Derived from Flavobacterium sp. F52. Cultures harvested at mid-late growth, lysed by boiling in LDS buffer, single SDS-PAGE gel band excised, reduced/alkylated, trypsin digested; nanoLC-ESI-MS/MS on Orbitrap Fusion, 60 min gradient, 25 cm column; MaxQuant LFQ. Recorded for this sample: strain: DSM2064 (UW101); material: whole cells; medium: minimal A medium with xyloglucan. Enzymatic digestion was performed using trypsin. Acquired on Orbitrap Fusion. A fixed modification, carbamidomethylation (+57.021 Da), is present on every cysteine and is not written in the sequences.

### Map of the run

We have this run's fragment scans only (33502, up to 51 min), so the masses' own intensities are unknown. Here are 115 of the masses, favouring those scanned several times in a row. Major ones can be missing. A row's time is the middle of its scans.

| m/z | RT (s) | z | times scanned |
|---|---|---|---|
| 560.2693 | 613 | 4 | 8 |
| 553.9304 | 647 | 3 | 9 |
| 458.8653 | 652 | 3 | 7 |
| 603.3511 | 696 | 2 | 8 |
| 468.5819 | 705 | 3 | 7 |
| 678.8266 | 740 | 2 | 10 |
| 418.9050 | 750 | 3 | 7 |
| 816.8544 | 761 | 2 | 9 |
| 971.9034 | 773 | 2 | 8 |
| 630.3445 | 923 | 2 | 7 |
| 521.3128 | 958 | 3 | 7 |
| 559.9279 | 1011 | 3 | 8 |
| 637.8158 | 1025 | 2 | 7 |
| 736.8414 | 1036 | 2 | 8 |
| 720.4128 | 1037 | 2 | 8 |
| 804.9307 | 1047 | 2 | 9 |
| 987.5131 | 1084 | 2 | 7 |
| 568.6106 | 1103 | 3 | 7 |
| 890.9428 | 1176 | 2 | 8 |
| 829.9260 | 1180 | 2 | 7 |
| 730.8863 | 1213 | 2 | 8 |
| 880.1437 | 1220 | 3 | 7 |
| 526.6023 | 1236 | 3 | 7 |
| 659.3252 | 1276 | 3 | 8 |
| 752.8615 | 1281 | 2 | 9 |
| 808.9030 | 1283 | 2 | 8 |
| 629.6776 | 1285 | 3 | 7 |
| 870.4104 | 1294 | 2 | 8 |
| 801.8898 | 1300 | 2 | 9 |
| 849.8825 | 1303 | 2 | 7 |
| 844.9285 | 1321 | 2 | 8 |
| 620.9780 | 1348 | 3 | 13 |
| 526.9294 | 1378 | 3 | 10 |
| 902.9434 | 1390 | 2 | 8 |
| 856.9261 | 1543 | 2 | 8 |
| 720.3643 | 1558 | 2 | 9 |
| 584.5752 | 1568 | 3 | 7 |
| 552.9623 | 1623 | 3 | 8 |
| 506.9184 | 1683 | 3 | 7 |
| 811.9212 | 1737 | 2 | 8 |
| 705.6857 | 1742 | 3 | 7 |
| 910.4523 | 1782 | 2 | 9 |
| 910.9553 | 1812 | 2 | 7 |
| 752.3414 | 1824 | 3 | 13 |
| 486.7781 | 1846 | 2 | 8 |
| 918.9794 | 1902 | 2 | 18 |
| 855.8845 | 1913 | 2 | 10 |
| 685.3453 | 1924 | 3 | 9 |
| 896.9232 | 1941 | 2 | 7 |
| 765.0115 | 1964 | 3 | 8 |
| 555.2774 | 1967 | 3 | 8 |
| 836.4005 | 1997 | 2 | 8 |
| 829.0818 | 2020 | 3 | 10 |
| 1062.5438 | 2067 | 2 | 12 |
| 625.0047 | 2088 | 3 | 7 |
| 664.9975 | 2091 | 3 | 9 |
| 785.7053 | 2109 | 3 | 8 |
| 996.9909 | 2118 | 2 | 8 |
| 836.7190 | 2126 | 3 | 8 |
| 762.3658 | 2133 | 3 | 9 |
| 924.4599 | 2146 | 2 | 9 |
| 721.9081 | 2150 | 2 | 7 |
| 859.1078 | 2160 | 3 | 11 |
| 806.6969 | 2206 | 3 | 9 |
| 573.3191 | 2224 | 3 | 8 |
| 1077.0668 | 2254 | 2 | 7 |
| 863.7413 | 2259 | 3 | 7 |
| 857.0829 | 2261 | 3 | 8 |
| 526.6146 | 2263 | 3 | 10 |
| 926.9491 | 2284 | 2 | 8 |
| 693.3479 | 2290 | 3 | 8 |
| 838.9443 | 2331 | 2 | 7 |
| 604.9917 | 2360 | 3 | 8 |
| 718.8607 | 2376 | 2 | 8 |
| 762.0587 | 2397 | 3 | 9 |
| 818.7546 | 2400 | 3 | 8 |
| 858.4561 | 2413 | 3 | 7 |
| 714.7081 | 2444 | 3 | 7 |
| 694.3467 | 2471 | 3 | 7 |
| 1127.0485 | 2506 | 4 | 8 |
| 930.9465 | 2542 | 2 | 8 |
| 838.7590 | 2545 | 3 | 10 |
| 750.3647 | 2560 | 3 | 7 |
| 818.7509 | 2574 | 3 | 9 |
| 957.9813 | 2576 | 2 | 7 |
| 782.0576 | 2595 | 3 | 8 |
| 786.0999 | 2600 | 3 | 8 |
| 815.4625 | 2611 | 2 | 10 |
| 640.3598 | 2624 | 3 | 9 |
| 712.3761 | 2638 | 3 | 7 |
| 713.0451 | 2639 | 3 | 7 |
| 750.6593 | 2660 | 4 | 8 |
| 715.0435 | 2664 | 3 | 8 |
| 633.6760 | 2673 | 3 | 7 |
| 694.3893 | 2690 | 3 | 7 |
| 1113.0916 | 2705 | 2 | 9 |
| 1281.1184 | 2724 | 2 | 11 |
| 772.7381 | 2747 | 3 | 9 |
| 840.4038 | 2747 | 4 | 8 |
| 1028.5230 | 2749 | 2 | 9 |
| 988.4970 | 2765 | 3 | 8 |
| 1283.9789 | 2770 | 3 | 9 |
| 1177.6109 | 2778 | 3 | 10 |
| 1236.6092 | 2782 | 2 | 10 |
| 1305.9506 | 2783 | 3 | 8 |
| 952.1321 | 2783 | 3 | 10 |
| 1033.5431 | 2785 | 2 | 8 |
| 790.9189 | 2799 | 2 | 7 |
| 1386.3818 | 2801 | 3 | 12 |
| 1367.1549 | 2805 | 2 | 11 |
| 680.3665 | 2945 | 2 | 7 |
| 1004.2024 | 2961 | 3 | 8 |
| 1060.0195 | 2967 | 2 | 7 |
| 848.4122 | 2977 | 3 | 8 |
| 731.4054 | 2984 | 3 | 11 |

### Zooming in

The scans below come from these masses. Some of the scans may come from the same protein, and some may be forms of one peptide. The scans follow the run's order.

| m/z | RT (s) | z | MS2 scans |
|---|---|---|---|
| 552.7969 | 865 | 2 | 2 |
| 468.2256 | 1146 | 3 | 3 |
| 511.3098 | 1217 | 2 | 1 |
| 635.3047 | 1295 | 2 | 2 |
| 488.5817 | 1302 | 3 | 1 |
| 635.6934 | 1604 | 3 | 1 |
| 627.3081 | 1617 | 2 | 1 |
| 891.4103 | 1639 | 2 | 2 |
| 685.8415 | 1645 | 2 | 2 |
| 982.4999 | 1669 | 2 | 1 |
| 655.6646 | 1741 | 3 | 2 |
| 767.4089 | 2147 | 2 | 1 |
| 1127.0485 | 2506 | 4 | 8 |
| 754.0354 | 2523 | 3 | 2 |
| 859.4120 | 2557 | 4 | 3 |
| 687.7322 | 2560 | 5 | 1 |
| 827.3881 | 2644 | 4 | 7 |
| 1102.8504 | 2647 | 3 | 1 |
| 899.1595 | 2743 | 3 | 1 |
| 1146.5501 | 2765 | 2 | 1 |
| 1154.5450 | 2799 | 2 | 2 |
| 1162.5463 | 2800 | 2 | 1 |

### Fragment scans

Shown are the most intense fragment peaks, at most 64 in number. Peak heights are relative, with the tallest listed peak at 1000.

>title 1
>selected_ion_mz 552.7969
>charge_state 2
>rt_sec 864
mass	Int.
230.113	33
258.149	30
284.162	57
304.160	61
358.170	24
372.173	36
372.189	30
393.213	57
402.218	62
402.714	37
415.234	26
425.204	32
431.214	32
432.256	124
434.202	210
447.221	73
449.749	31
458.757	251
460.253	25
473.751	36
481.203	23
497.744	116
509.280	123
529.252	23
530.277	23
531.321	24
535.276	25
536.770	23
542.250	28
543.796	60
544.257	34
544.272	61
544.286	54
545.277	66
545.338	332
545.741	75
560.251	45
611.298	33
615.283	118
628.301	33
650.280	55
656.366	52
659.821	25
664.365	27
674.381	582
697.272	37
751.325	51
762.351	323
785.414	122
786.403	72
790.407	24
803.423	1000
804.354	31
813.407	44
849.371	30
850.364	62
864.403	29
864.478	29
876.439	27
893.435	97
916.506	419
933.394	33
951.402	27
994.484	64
Match: STIEEIKER (confidence 99%)
From: a variant or close relative of tRNA (Cmo5U34)-methyltransferase (cmoA, A0AAC9D1T9, Flavobacterium anhuiense)
Fragment ions:
284.162 b3-18
304.160 y2
372.173 internal IEE
393.213 y6-18^2
402.218 y6^2
431.214 b4
432.256 y3
449.749 y7-18^2
458.757 y7^2
509.280 y8^2
543.796 prec-18^2
544.286 prec-17^2
545.338 y4
560.251 b5
656.366 y5-18
674.381 y5
785.414 y6-18
786.403 y6-17
803.423 y6
916.506 y7

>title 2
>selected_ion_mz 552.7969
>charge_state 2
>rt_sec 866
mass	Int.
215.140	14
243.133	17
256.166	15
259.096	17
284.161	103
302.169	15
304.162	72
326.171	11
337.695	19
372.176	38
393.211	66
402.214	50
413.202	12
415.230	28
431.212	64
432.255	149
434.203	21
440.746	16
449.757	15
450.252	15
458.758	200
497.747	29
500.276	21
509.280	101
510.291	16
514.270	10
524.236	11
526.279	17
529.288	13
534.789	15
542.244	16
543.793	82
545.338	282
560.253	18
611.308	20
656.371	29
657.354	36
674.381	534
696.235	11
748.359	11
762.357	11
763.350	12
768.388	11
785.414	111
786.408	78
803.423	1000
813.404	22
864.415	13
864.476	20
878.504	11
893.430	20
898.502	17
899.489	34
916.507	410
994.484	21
The same precursor as scan 1 and at about the same time. The peaks in common include that scan's y3, y4, y5, y6, y6^2, y7, y7^2 and y8^2.
Match: STIEEIKER (confidence 99%)
From: a variant or close relative of tRNA (Cmo5U34)-methyltransferase (cmoA, A0AAC9D1T9, Flavobacterium anhuiense)
Fragment ions:
215.140 internal TI
243.133 internal IE
284.161 b3-18
302.169 b3
304.162 y2
337.695 y5^2
372.176 internal IEE
393.211 y6-18^2
402.214 y6^2
413.202 b4-18
415.230 y3-17
431.212 b4
432.255 y3
458.758 y7^2
500.276 y8-18^2
509.280 y8^2
542.244 b5-18
543.793 prec-18^2
545.338 y4
560.253 b5
656.371 y5-18
657.354 y5-17
674.381 y5
785.414 y6-18
803.423 y6
898.502 y7-18
899.489 y7-17
916.507 y7

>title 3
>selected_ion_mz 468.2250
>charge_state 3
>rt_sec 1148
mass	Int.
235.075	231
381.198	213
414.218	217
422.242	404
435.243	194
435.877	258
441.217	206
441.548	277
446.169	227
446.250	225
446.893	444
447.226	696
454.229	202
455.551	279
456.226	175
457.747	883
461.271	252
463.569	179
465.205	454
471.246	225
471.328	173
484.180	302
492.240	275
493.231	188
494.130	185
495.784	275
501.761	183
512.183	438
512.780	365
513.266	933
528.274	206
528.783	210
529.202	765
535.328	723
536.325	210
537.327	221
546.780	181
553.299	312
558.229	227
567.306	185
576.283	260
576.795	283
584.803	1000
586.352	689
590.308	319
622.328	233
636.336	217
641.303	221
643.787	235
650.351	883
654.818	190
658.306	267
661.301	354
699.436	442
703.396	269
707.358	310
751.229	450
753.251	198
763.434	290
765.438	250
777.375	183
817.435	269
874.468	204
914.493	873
Match: SM(+15.99)NYQLDLM(+15.99)KK (confidence 99%)
From: tRNA (Cmo5U34)-methyltransferase (cmoA, A0AAC9D1T9, Flavobacterium anhuiense)
Fragment ions:
235.075 b2
422.242 y3
446.250 y7^2
446.893 prec-64^3
447.226 prec-64^3 iso1
471.328 y4-64
512.183 b4
535.328 y4
576.283 y9-17^2
584.803 y9^2
586.352 y5-64
650.351 y5
699.436 y6-64
763.434 y6
874.468 y7-17

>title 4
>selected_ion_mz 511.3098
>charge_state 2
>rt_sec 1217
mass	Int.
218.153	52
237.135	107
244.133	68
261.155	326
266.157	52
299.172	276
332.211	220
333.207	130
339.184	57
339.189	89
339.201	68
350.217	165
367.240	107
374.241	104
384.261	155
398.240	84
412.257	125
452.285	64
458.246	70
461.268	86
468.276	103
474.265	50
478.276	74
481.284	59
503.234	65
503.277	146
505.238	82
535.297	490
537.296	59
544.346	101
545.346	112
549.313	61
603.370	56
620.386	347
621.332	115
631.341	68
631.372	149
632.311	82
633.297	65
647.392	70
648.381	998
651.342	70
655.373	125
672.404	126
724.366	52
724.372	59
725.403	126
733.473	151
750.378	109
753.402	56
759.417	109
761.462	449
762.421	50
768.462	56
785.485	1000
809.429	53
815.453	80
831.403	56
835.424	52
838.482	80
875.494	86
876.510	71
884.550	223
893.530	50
Match: HVLQGLINK (confidence 99%)
Fragment ions:
237.135 b2
244.133 y2-17
261.155 y2
299.172 internal LQG
332.211 b3-18
350.217 b3
374.241 y3
398.240 internal VLQG
412.257 internal LQGL
478.276 b4
535.297 b5
544.346 y5
620.386 a6
648.381 b6
655.373 y6-17
672.404 y6
733.473 a7
761.462 b7
768.462 y7-17
785.485 y7
875.494 b8
884.550 y8

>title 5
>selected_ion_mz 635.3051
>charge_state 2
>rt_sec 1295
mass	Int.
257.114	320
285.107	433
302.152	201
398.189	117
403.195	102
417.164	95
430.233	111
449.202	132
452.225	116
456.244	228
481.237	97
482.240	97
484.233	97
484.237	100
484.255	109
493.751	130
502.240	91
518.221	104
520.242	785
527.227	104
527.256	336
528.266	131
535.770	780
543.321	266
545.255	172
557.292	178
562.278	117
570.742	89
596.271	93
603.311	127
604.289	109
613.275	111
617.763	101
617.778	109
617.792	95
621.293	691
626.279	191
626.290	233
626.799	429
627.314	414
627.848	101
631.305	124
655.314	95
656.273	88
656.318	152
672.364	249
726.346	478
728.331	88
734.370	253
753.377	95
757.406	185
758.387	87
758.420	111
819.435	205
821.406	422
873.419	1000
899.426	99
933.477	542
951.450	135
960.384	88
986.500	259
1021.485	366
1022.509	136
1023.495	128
Match: FTAESITPEM(+15.99)K (confidence 99%)
Fragment ions:
302.152 b3-18
449.202 b4
456.244 y4-64
518.221 b5-18
520.242 y4
557.292 y5-64
621.293 y5
631.305 b6-18
734.370 y6
757.406 y7-64
821.406 y7
1021.485 y9

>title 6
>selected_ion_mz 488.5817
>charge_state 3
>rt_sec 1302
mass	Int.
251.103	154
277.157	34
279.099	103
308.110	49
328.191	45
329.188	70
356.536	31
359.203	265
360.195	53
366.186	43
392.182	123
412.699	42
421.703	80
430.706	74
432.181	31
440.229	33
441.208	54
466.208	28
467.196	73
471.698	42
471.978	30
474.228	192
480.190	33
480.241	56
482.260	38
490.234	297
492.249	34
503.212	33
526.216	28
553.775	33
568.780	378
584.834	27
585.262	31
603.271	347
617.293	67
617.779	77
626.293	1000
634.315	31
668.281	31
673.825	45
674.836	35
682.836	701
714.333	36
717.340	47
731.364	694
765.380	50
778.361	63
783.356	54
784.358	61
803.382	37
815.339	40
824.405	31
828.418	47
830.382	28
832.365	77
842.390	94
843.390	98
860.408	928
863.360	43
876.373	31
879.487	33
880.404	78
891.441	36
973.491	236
Match: VLDYIEKEDSPR (confidence 99%)
From: tRNA (Cmo5U34)-methyltransferase (cmoA, A0AAC9D1T9, Flavobacterium anhuiense)
Fragment ions:
359.203 y3
366.186 y6^2
392.182 internal LDY
421.703 y7-18^2
430.706 y7^2
474.228 y4
568.780 y9^2
585.262 y5-18
603.271 y5
617.293 y10-18^2
617.779 y10-17^2
626.293 y10^2
673.825 y11-18^2
682.836 y11^2
714.333 y6-17
731.364 y6
842.390 y7-18
843.390 y7-18 iso1
860.408 y7
973.491 y8

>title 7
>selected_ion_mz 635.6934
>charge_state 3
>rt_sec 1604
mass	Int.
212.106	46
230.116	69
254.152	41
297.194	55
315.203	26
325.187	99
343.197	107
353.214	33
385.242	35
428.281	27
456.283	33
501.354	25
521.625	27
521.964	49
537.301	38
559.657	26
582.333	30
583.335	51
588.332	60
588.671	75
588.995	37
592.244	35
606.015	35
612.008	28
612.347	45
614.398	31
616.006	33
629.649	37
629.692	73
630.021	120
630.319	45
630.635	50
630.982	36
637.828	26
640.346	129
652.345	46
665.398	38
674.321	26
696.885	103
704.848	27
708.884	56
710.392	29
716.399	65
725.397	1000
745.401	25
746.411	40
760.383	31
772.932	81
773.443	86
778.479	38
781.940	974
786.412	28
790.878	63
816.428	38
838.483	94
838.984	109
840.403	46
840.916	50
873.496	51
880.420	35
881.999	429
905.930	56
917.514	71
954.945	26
Match: QTLIDTKKPFITLSGDK (confidence 60%)
From: Nicotinamide-nucleotide adenylyltransferase, NadR type (SAMN02927916_0335, A0ABY0L740, Flavobacterium anhuiense), if the peptide is right
Fragment ions:
212.106 b2-18
230.116 b2
315.203 a3
325.187 b3-18
343.197 b3
456.283 b4
629.692 prec-18^3
630.021 prec-17^3
716.399 y13-18^2
725.397 y13^2
772.932 y14-18^2
781.940 y14^2
838.483 y15^2
838.984 y15^2 iso1

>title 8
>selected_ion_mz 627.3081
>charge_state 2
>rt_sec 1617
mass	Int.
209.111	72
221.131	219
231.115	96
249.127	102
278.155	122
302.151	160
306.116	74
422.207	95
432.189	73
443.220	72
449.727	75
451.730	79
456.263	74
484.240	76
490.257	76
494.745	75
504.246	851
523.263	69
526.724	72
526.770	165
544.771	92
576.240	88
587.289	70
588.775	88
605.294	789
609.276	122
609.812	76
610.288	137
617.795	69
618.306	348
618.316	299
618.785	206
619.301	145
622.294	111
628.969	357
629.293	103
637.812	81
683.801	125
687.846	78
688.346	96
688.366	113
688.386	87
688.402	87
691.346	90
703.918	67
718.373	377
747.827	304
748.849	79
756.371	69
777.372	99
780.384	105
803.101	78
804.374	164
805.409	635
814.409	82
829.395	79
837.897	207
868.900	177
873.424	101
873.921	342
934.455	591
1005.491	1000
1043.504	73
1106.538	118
Relative to scan 5, the neutral mass is about 15.99 Da lighter. Moved by the same mass: scan 5's y4 to 504.246, y5 to 605.294, y6 to 718.373, y7 to 805.409, y9 to 1005.491.
Match: FTAESITPEMK (confidence 99%)
Fragment ions:
221.131 a2
231.115 b2-18
249.127 b2
278.155 y2
302.151 b3-18
494.745 y9-17^2
504.246 y4
544.771 y10-18^2
587.289 y5-18
605.294 y5
618.306 prec-18^2
618.785 prec-17^2
718.373 y6
805.409 y7
829.395 b8-18
934.455 y8
1005.491 y9
1106.538 y10

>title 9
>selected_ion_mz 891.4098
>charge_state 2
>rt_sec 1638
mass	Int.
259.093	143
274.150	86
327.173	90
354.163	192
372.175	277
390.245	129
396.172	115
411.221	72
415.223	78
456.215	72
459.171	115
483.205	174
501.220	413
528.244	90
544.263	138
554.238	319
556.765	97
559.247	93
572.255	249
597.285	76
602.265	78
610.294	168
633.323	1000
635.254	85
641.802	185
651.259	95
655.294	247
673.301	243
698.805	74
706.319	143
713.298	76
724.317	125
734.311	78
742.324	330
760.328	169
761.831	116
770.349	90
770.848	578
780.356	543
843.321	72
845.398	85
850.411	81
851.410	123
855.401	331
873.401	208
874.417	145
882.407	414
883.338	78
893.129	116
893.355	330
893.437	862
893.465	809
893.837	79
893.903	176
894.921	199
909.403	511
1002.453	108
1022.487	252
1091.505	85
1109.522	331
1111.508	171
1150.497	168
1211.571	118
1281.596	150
Match: EIEEATSLEM(+15.99)PM(+15.99)LEK (confidence 99%)
From: Biopolymer transport protein ExbB (exbB, A0AAC9D1Y8, Flavobacterium anhuiense)
Fragment ions:
259.093 internal EE
354.163 b3-18
372.175 b3
483.205 b4-18
501.220 b4
544.263 a5
554.238 b5-18
572.255 b5
597.285 y10-17^2
633.323 y5
655.294 b6-18
673.301 b6
742.324 b7-18
760.328 b7
761.831 y13-17^2
770.349 y13^2
780.356 y6
855.401 b8-18
882.407 prec-18^2
909.403 y7
1002.453 b9
1022.487 y8
1091.505 y9-18
1109.522 y9
1281.596 y11

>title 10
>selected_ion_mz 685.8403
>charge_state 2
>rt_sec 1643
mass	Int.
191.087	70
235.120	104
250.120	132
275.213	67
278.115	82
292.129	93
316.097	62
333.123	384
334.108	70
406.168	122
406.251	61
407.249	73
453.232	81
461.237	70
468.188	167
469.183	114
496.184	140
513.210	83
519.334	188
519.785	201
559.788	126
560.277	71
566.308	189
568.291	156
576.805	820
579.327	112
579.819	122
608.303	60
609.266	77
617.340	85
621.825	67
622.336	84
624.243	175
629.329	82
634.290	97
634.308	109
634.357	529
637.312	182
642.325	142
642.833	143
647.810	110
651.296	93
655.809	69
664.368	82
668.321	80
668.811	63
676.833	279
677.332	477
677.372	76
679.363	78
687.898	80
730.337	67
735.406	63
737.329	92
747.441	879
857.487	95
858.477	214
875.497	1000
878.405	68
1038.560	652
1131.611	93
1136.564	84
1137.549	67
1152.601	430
Match: SMNYQLDLMKK (confidence 99%)
From: tRNA (Cmo5U34)-methyltransferase (cmoA, A0AAC9D1T9, Flavobacterium anhuiense)
Fragment ions:
191.087 a2
292.129 internal YQ
316.097 b3-17
333.123 b3
406.168 internal NYQ
406.251 y3
468.188 a4
496.184 b4
519.334 y4
519.785 y8^2
568.291 y9-17^2
576.805 y9^2
624.243 b5
634.357 y5
642.325 y10^2
642.833 y10^2 iso1
676.833 prec-18^2
677.332 prec-17^2
737.329 b6
747.441 y6
857.487 y7-18
858.477 y7-17
875.497 y7
1038.560 y8
1152.601 y9

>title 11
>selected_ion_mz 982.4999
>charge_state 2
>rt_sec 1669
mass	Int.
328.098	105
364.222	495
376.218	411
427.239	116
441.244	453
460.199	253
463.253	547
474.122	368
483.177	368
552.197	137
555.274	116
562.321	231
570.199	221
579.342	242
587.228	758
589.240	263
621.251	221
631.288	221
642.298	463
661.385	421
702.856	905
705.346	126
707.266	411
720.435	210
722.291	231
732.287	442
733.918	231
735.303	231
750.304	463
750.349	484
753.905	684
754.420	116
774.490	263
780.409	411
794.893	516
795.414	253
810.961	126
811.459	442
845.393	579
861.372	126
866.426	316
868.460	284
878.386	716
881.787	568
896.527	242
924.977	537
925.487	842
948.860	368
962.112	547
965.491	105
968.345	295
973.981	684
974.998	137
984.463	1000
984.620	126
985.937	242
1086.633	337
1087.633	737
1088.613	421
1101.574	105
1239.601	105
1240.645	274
Match: DNDLEYKPSQIVVSTGAK (confidence 99%)
Fragment ions:
376.218 y4
441.244 internal KPSQ
463.253 y5
562.321 y6
570.199 b5-17
587.228 b5
661.385 y7
732.287 b6-18
750.304 b6
753.905 y14^2
794.893 b14^2
861.372 b7-17
878.386 b7
924.977 y17^2
973.981 prec-17^2
1086.633 y11

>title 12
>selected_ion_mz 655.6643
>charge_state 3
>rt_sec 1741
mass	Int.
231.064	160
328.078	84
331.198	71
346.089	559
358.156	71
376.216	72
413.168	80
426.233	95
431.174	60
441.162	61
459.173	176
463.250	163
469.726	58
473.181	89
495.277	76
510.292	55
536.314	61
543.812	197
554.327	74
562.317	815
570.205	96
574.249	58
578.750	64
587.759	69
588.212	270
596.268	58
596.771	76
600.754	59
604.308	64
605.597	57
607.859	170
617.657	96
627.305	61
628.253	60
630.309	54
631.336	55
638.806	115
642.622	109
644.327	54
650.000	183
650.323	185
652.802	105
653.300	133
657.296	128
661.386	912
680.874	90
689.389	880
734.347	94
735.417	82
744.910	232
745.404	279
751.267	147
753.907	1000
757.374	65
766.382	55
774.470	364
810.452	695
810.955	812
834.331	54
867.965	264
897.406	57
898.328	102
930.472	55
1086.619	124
Relative to scan 11, the neutral mass is about 0.99 Da heavier. Recurring here: scan 11's y4, y5, y6, y7, y11 and y14^2. Moved by the same mass: that scan's b5 to 588.212.
Match: DN(+0.98)DLEYKPSQIVVSTGAK (confidence 95%)
Fragment ions:
231.064 b2
328.078 b3-18
331.198 y7^2
346.089 b3
376.216 y4
426.233 internal PSQI
431.174 a4
441.162 b4-18
459.173 b4
463.250 y5
495.277 y10^2
543.812 y11^2
562.317 y6
570.205 b5-18
587.759 b10-17^2
588.212 b5
596.268 b10^2
596.771 b10^2 iso1
607.859 y12^2
650.000 prec-17^3
652.802 b11^2
653.300 b11^2 iso1
661.386 y7
680.874 y13-17^2
689.389 y13^2
744.910 y14-18^2
745.404 y14-17^2
751.267 b6
753.907 y14^2
774.470 y8
810.452 y15^2
810.955 y15^2 iso1
867.965 y16^2
1086.619 y11

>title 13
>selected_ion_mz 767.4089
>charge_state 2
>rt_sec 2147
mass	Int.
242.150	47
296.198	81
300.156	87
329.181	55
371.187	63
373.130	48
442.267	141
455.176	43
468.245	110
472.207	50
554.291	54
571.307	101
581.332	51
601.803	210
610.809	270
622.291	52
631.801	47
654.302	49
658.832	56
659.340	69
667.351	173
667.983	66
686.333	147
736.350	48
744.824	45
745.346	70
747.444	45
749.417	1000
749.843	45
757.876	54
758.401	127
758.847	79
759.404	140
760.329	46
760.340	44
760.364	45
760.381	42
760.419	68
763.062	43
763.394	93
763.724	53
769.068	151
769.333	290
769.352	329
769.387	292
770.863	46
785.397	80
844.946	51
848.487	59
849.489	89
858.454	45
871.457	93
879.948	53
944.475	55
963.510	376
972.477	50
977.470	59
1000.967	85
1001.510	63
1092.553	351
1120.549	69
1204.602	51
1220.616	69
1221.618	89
Match: LSIQEDVPAITGYK (confidence 99%)
Fragment ions:
242.150 internal IQ
296.198 b3-18
329.181 internal SIQ
442.267 b4
468.245 y4
571.307 b5
581.332 y5
601.803 y11-18^2
610.809 y11^2
658.832 y12-17^2
659.340 y12-17^2 iso1
667.351 y12^2
686.333 b6
749.417 y7
758.401 prec-18^2
785.397 b7
848.487 y8
963.510 y9
1092.553 y10
1220.616 y11
1221.618 y11 iso1

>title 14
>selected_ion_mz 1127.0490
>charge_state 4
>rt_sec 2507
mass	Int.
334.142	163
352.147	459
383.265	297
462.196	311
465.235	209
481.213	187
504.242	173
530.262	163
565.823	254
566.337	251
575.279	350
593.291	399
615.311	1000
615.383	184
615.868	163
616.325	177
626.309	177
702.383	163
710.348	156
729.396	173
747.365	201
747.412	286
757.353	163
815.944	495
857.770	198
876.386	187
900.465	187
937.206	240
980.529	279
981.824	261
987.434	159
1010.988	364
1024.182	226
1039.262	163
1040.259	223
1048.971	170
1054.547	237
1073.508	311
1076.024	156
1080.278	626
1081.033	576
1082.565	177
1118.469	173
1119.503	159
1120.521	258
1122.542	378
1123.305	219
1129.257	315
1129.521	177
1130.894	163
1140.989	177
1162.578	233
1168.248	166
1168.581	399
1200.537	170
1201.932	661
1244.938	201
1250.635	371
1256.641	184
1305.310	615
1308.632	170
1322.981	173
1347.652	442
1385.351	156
Match: none found

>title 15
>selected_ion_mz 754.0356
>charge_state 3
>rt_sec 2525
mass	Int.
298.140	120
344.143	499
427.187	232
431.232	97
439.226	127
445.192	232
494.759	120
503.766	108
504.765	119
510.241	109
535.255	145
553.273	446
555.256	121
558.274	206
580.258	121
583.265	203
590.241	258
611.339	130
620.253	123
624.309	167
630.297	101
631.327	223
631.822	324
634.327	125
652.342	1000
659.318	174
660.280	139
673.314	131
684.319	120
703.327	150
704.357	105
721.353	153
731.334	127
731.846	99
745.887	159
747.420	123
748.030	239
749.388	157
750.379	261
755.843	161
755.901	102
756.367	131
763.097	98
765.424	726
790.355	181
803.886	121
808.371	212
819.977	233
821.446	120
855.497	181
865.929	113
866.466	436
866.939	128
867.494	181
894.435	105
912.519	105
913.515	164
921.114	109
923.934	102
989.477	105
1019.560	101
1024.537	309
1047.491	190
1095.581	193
Match: IDDLTYSIDEAGTTIVNTYR (confidence 99%)
From: Biopolymer transport protein ExbB (exbB, A0AAC9D1Y8, Flavobacterium anhuiense)
Fragment ions:
344.143 b3
439.226 y3
445.192 internal DDLT
503.766 y9-18^2
535.255 y4-18
553.273 y4
558.274 b5
634.327 y5-18
652.342 y5
703.327 b6-18
721.353 b6
747.420 y6-18
748.030 prec-18^3
765.424 y6
790.355 b7-18
808.371 b7
866.466 y7
1024.537 y9
1095.581 y10

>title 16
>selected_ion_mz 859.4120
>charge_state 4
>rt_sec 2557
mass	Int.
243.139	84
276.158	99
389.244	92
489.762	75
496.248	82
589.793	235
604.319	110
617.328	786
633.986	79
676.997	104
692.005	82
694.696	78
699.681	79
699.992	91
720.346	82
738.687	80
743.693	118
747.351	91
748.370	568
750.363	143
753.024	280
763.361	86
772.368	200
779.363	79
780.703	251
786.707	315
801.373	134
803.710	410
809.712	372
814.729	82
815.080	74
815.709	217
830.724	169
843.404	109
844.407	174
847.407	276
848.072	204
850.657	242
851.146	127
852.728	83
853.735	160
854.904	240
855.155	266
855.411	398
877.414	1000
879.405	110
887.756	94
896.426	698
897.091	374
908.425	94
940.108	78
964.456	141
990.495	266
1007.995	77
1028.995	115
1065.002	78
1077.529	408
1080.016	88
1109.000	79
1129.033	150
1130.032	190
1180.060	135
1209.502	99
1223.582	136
Match: KEGFNSEEASEVIHKEIEEATSLEMPMLEK (confidence 90%)
From: Biopolymer transport protein ExbB (exbB, A0AAC9D1Y8, Flavobacterium anhuiense)
Fragment ions:
276.158 y2
389.244 y3
589.793 y10^2
617.328 y5
748.370 y6
753.024 b20^3
779.363 b14^2
786.707 b21^3
815.080 y21^3
815.709 b22^3
843.404 b15^2
854.904 prec-18^4
855.155 prec-17^4
855.411 prec-17^4 iso1
877.414 y7
896.426 b24^3
940.108 b25^3
990.495 y8
1007.995 y17^2
1028.995 b18^2
1077.529 y9
1129.033 b20^2

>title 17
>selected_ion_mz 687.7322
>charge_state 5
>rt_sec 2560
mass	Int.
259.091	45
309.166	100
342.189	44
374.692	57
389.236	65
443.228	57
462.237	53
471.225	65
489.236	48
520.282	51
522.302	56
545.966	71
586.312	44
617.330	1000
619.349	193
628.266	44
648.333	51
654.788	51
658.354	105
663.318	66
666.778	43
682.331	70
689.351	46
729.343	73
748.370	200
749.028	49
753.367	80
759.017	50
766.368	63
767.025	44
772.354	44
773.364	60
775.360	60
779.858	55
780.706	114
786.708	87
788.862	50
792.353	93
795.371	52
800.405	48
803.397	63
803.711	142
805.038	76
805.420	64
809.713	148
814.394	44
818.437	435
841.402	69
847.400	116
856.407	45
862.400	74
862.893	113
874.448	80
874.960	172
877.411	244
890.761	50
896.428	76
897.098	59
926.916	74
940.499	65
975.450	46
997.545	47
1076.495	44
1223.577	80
The same neutral mass as scan 16, at another charge and at about the same time. The peaks in common include scan 16's b21^3, b24^3, y3, y5, y6 and y7.
Match: KEGFNSEEASEVIHKEIEEATSLEMPMLEK (confidence 90%)
From: Biopolymer transport protein ExbB (exbB, A0AAC9D1Y8, Flavobacterium anhuiense)
Fragment ions:
309.166 y5^2
374.692 y6^2
389.236 y3
462.237 b4
471.225 internal LEMP
520.282 y4
617.330 y5
663.318 b6
729.343 b19^3
748.370 y6
786.708 b21^3
792.353 b7
877.411 y7
896.428 b24^3

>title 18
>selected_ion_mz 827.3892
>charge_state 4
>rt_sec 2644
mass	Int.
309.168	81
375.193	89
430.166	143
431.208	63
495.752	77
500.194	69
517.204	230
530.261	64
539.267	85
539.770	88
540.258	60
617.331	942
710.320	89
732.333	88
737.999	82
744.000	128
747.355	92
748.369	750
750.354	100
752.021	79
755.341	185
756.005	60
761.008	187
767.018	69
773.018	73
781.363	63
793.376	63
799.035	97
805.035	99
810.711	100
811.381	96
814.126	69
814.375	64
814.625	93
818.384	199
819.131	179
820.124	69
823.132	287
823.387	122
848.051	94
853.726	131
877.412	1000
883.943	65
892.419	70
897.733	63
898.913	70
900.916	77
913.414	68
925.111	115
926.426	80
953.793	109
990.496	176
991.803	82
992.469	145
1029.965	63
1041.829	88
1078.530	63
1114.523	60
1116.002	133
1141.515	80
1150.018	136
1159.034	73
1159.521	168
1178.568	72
Against scan 16, the neutral mass is about 128.09 Da lighter. Recurring here: that scan's y5, y6, y7 and y8. Moved by the same mass, divided by the ion's charge: scan 16's b20^3 to 710.320 (b19^3 here), b21^3 to 744.000 (b20^3 here), b22^3 to 773.018 (b21^3 here), b24^3 to 853.726 (b23^3 here).
Match: EGFNSEEASEVIHKEIEEATSLEMPMLEK (confidence 90%)
From: Biopolymer transport protein ExbB (exbB, A0AAC9D1Y8, Flavobacterium anhuiense)
Fragment ions:
309.168 y5^2
430.166 b4-18
431.208 internal TSLE
495.752 y8^2
517.204 b5-18
530.261 y9-18^2
539.267 y9^2
539.770 y9^2 iso1
617.331 y5
710.320 b19^3
744.000 b20^3
748.369 y6
773.018 b21^3
810.711 b22^3
823.132 prec-17^4
823.387 prec-17^4 iso1
853.726 b23^3
877.412 y7
953.793 y25^3
990.496 y8
991.803 y26^3
1150.018 b21-18^2
1159.034 b21^2
1178.568 y10

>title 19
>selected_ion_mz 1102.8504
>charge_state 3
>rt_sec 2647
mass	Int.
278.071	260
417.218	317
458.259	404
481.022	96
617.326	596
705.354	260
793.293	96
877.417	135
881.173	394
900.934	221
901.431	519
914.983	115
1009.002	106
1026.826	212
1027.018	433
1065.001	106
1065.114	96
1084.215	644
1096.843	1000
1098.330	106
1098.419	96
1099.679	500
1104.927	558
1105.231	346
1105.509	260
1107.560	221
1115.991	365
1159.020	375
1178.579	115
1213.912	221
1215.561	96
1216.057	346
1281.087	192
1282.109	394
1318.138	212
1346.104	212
The same neutral mass as scan 18, at another charge and at about the same time. Recurring here: that scan's b21^2, y5, y7 and y10.
Match: EGFNSEEASEVIHKEIEEATSLEMPMLEK (confidence 60%)
From: Biopolymer transport protein ExbB (exbB, A0AAC9D1Y8, Flavobacterium anhuiense), if the peptide is right
Fragment ions:
617.326 y5
793.293 b7
877.417 y7
1065.001 b19^2
1096.843 prec-18^3
1159.020 b21^2
1178.579 y10
1215.561 b22^2

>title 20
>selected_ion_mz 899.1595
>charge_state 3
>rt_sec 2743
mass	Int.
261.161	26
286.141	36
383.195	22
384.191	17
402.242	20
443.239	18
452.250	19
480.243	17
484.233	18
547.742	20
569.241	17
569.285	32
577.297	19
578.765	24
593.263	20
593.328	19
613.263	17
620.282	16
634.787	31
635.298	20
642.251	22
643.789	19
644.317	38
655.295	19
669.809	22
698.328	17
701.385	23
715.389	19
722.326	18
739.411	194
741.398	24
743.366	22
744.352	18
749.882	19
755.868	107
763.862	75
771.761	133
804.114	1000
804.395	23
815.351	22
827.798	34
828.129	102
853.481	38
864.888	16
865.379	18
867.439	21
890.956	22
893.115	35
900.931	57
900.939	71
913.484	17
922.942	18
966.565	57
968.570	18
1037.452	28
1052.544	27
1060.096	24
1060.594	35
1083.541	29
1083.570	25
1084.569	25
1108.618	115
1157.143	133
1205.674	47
Match: DVAPPPPPAGPTQEELLTQIRDLLK (confidence 60%)
Fragment ions:
286.141 b3
383.195 b4
452.250 a5
480.243 b5
577.297 b6
804.114 y22^3
827.798 y23^3
1060.096 y19^2
1060.594 y19^2 iso1
1108.618 y20^2
1157.143 y21^2
1205.674 y22^2
Probable co-eluting peptide: IEADNHDELFTASGEVLLFEGFLK, 3+, precursor 898.78. Ions: y5 593.328, y7 853.481, y8 966.565, b9 1037.452

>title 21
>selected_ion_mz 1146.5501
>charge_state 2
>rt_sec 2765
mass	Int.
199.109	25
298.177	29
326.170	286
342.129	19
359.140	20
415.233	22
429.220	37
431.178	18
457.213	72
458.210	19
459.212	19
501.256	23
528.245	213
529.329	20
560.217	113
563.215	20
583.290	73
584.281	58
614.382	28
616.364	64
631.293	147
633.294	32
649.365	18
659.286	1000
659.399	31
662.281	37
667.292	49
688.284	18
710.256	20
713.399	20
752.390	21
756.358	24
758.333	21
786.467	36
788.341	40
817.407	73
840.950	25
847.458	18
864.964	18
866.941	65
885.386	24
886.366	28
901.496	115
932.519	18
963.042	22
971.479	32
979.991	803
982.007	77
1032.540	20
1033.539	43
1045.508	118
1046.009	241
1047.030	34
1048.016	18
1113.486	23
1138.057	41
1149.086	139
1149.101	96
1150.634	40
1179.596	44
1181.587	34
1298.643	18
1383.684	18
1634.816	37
Match: MAMPEVPEDIFMDGLNELLK (confidence 99%)
Fragment ions:
326.170 internal PEV
342.129 internal PED
431.178 b4
457.213 internal MPEV
560.217 b5
616.364 y5
631.293 a6
659.286 b6
667.292 internal PEVPED
786.467 y7
817.407 y14^2
866.941 y15^2
885.386 b8
901.496 y8
971.479 y17-17^2
979.991 y17^2
1032.540 y9
1045.508 y18^2
1046.009 y18^2 iso1
1113.486 b10
1179.596 y10

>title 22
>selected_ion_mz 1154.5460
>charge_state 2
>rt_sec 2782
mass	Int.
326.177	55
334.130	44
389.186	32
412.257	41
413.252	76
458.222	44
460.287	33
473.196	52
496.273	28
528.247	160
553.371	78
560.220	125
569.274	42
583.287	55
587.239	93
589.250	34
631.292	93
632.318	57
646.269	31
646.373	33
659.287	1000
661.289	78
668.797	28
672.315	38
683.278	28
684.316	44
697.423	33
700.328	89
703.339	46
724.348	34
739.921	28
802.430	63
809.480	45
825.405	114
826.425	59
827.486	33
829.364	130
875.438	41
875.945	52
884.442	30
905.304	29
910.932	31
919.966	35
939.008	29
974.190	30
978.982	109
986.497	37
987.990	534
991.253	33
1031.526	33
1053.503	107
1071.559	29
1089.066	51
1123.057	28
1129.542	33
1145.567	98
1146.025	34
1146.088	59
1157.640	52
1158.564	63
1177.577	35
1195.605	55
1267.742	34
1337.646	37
Compared with scan 21, the neutral mass is about 15.99 Da heavier. Recurring here: scan 21's b5 and b6. Shifted by that mass, divided by the ion's charge: scan 21's y10 to 1195.605, y14^2 to 825.405, y17^2 to 987.990, y18^2 to 1053.503.
Match: MAMPEVPEDIFM(+15.99)DGLNELLK (confidence 90%)
Fragment ions:
334.130 b3
560.220 b5
631.292 a6
659.287 b6
825.405 y14^2
978.982 y17-18^2
987.990 y17^2
1053.503 y18^2
1146.025 prec-17^2
1177.577 y10-18
1195.605 y10
Probable co-eluting peptide: NQTENIEPLLDMVIANVPAPK, 2+, precursor 1153.60. Ions: y4 412.257, b4 473.196, b5 587.239, b6 700.328, b7 829.364

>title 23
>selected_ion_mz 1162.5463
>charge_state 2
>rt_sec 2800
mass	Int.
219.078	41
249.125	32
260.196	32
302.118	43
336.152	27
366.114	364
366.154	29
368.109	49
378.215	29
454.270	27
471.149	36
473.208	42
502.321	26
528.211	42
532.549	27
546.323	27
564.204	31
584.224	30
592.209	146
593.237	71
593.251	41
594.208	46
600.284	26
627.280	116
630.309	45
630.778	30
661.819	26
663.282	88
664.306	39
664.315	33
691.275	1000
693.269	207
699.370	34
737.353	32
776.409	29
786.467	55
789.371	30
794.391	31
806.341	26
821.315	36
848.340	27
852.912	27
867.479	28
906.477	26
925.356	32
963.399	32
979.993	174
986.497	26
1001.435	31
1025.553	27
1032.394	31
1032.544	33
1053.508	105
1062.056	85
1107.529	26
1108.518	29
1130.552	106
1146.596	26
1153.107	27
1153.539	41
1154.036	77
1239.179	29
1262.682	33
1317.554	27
Compared with scan 21, this peptide measures about 31.99 Da heavier. Shared peaks include scan 21's y7, y9 and y17^2. Shifted by that mass: scan 21's b5 to 592.209, b6 to 691.275.
Match: M(+15.99)AM(+15.99)PEVPEDIFMDGLNELLK (confidence 90%)
Fragment ions:
219.078 b2
260.196 y2
302.118 b3-64
366.114 b3
473.208 internal M(+15.99)PEV
502.321 y4
528.211 b5-64
592.209 b5
627.280 b6-64
663.282 a6
691.275 b6
786.467 y7
979.993 y17^2
1032.394 b9
1032.544 y9
1053.508 y18^2
1153.539 prec-18^2
1154.036 prec-17^2

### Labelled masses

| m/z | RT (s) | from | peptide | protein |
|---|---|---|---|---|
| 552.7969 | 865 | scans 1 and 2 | STIEEIKER | a variant or close relative of cmoA |
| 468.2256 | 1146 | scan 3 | SM(+15.99)NYQLDLM(+15.99)KK | cmoA |
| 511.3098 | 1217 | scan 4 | HVLQGLINK | - |
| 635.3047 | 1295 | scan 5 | FTAESITPEM(+15.99)K | - |
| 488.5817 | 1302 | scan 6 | VLDYIEKEDSPR | cmoA |
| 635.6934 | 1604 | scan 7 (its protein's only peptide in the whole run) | QTLIDTKKPFITLSGDK (uncertain) | Nicotinamide-nucleotide adenylyltransferase, NadR type (A0ABY0L740), if the peptide is right (rests on one peptide) |
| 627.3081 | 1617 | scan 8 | FTAESITPEMK | - |
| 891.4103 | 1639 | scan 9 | EIEEATSLEM(+15.99)PM(+15.99)LEK | exbB |
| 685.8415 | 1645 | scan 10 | SMNYQLDLMKK | cmoA |
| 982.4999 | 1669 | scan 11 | DNDLEYKPSQIVVSTGAK | - |
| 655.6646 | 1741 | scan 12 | DN(+0.98)DLEYKPSQIVVSTGAK | - |
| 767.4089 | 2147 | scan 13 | LSIQEDVPAITGYK | - |
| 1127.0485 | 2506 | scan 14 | unassigned | - |
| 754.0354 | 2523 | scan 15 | IDDLTYSIDEAGTTIVNTYR | exbB |
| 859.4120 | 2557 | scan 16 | KEGFNSEEASEVIHKEIEEATSLEMPMLEK | exbB |
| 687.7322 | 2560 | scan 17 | KEGFNSEEASEVIHKEIEEATSLEMPMLEK | exbB |
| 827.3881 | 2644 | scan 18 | EGFNSEEASEVIHKEIEEATSLEMPMLEK | exbB |
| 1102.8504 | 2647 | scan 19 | EGFNSEEASEVIHKEIEEATSLEMPMLEK (uncertain) | exbB, if the peptide is right |
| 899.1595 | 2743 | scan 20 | DVAPPPPPAGPTQEELLTQIRDLLK (uncertain) | - |
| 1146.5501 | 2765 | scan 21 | MAMPEVPEDIFMDGLNELLK | - |
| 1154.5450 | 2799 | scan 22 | MAMPEVPEDIFM(+15.99)DGLNELLK | - |
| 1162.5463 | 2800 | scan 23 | M(+15.99)AM(+15.99)PEVPEDIFMDGLNELLK | - |

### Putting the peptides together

- Scans 1, 2, 3, 6 and 10: 3 peptides of tRNA (Cmo5U34)-methyltransferase (cmoA, A0AAC9D1T9, Flavobacterium anhuiense) or of its close relatives.
- Scans 9, 15, 16, 17 and 18: 4 peptides of Biopolymer transport protein ExbB (exbB, A0AAC9D1Y8, Flavobacterium anhuiense). These scans cover residues 144-173 and 247-266 of its 274 residues. Scan 19 may belong here too.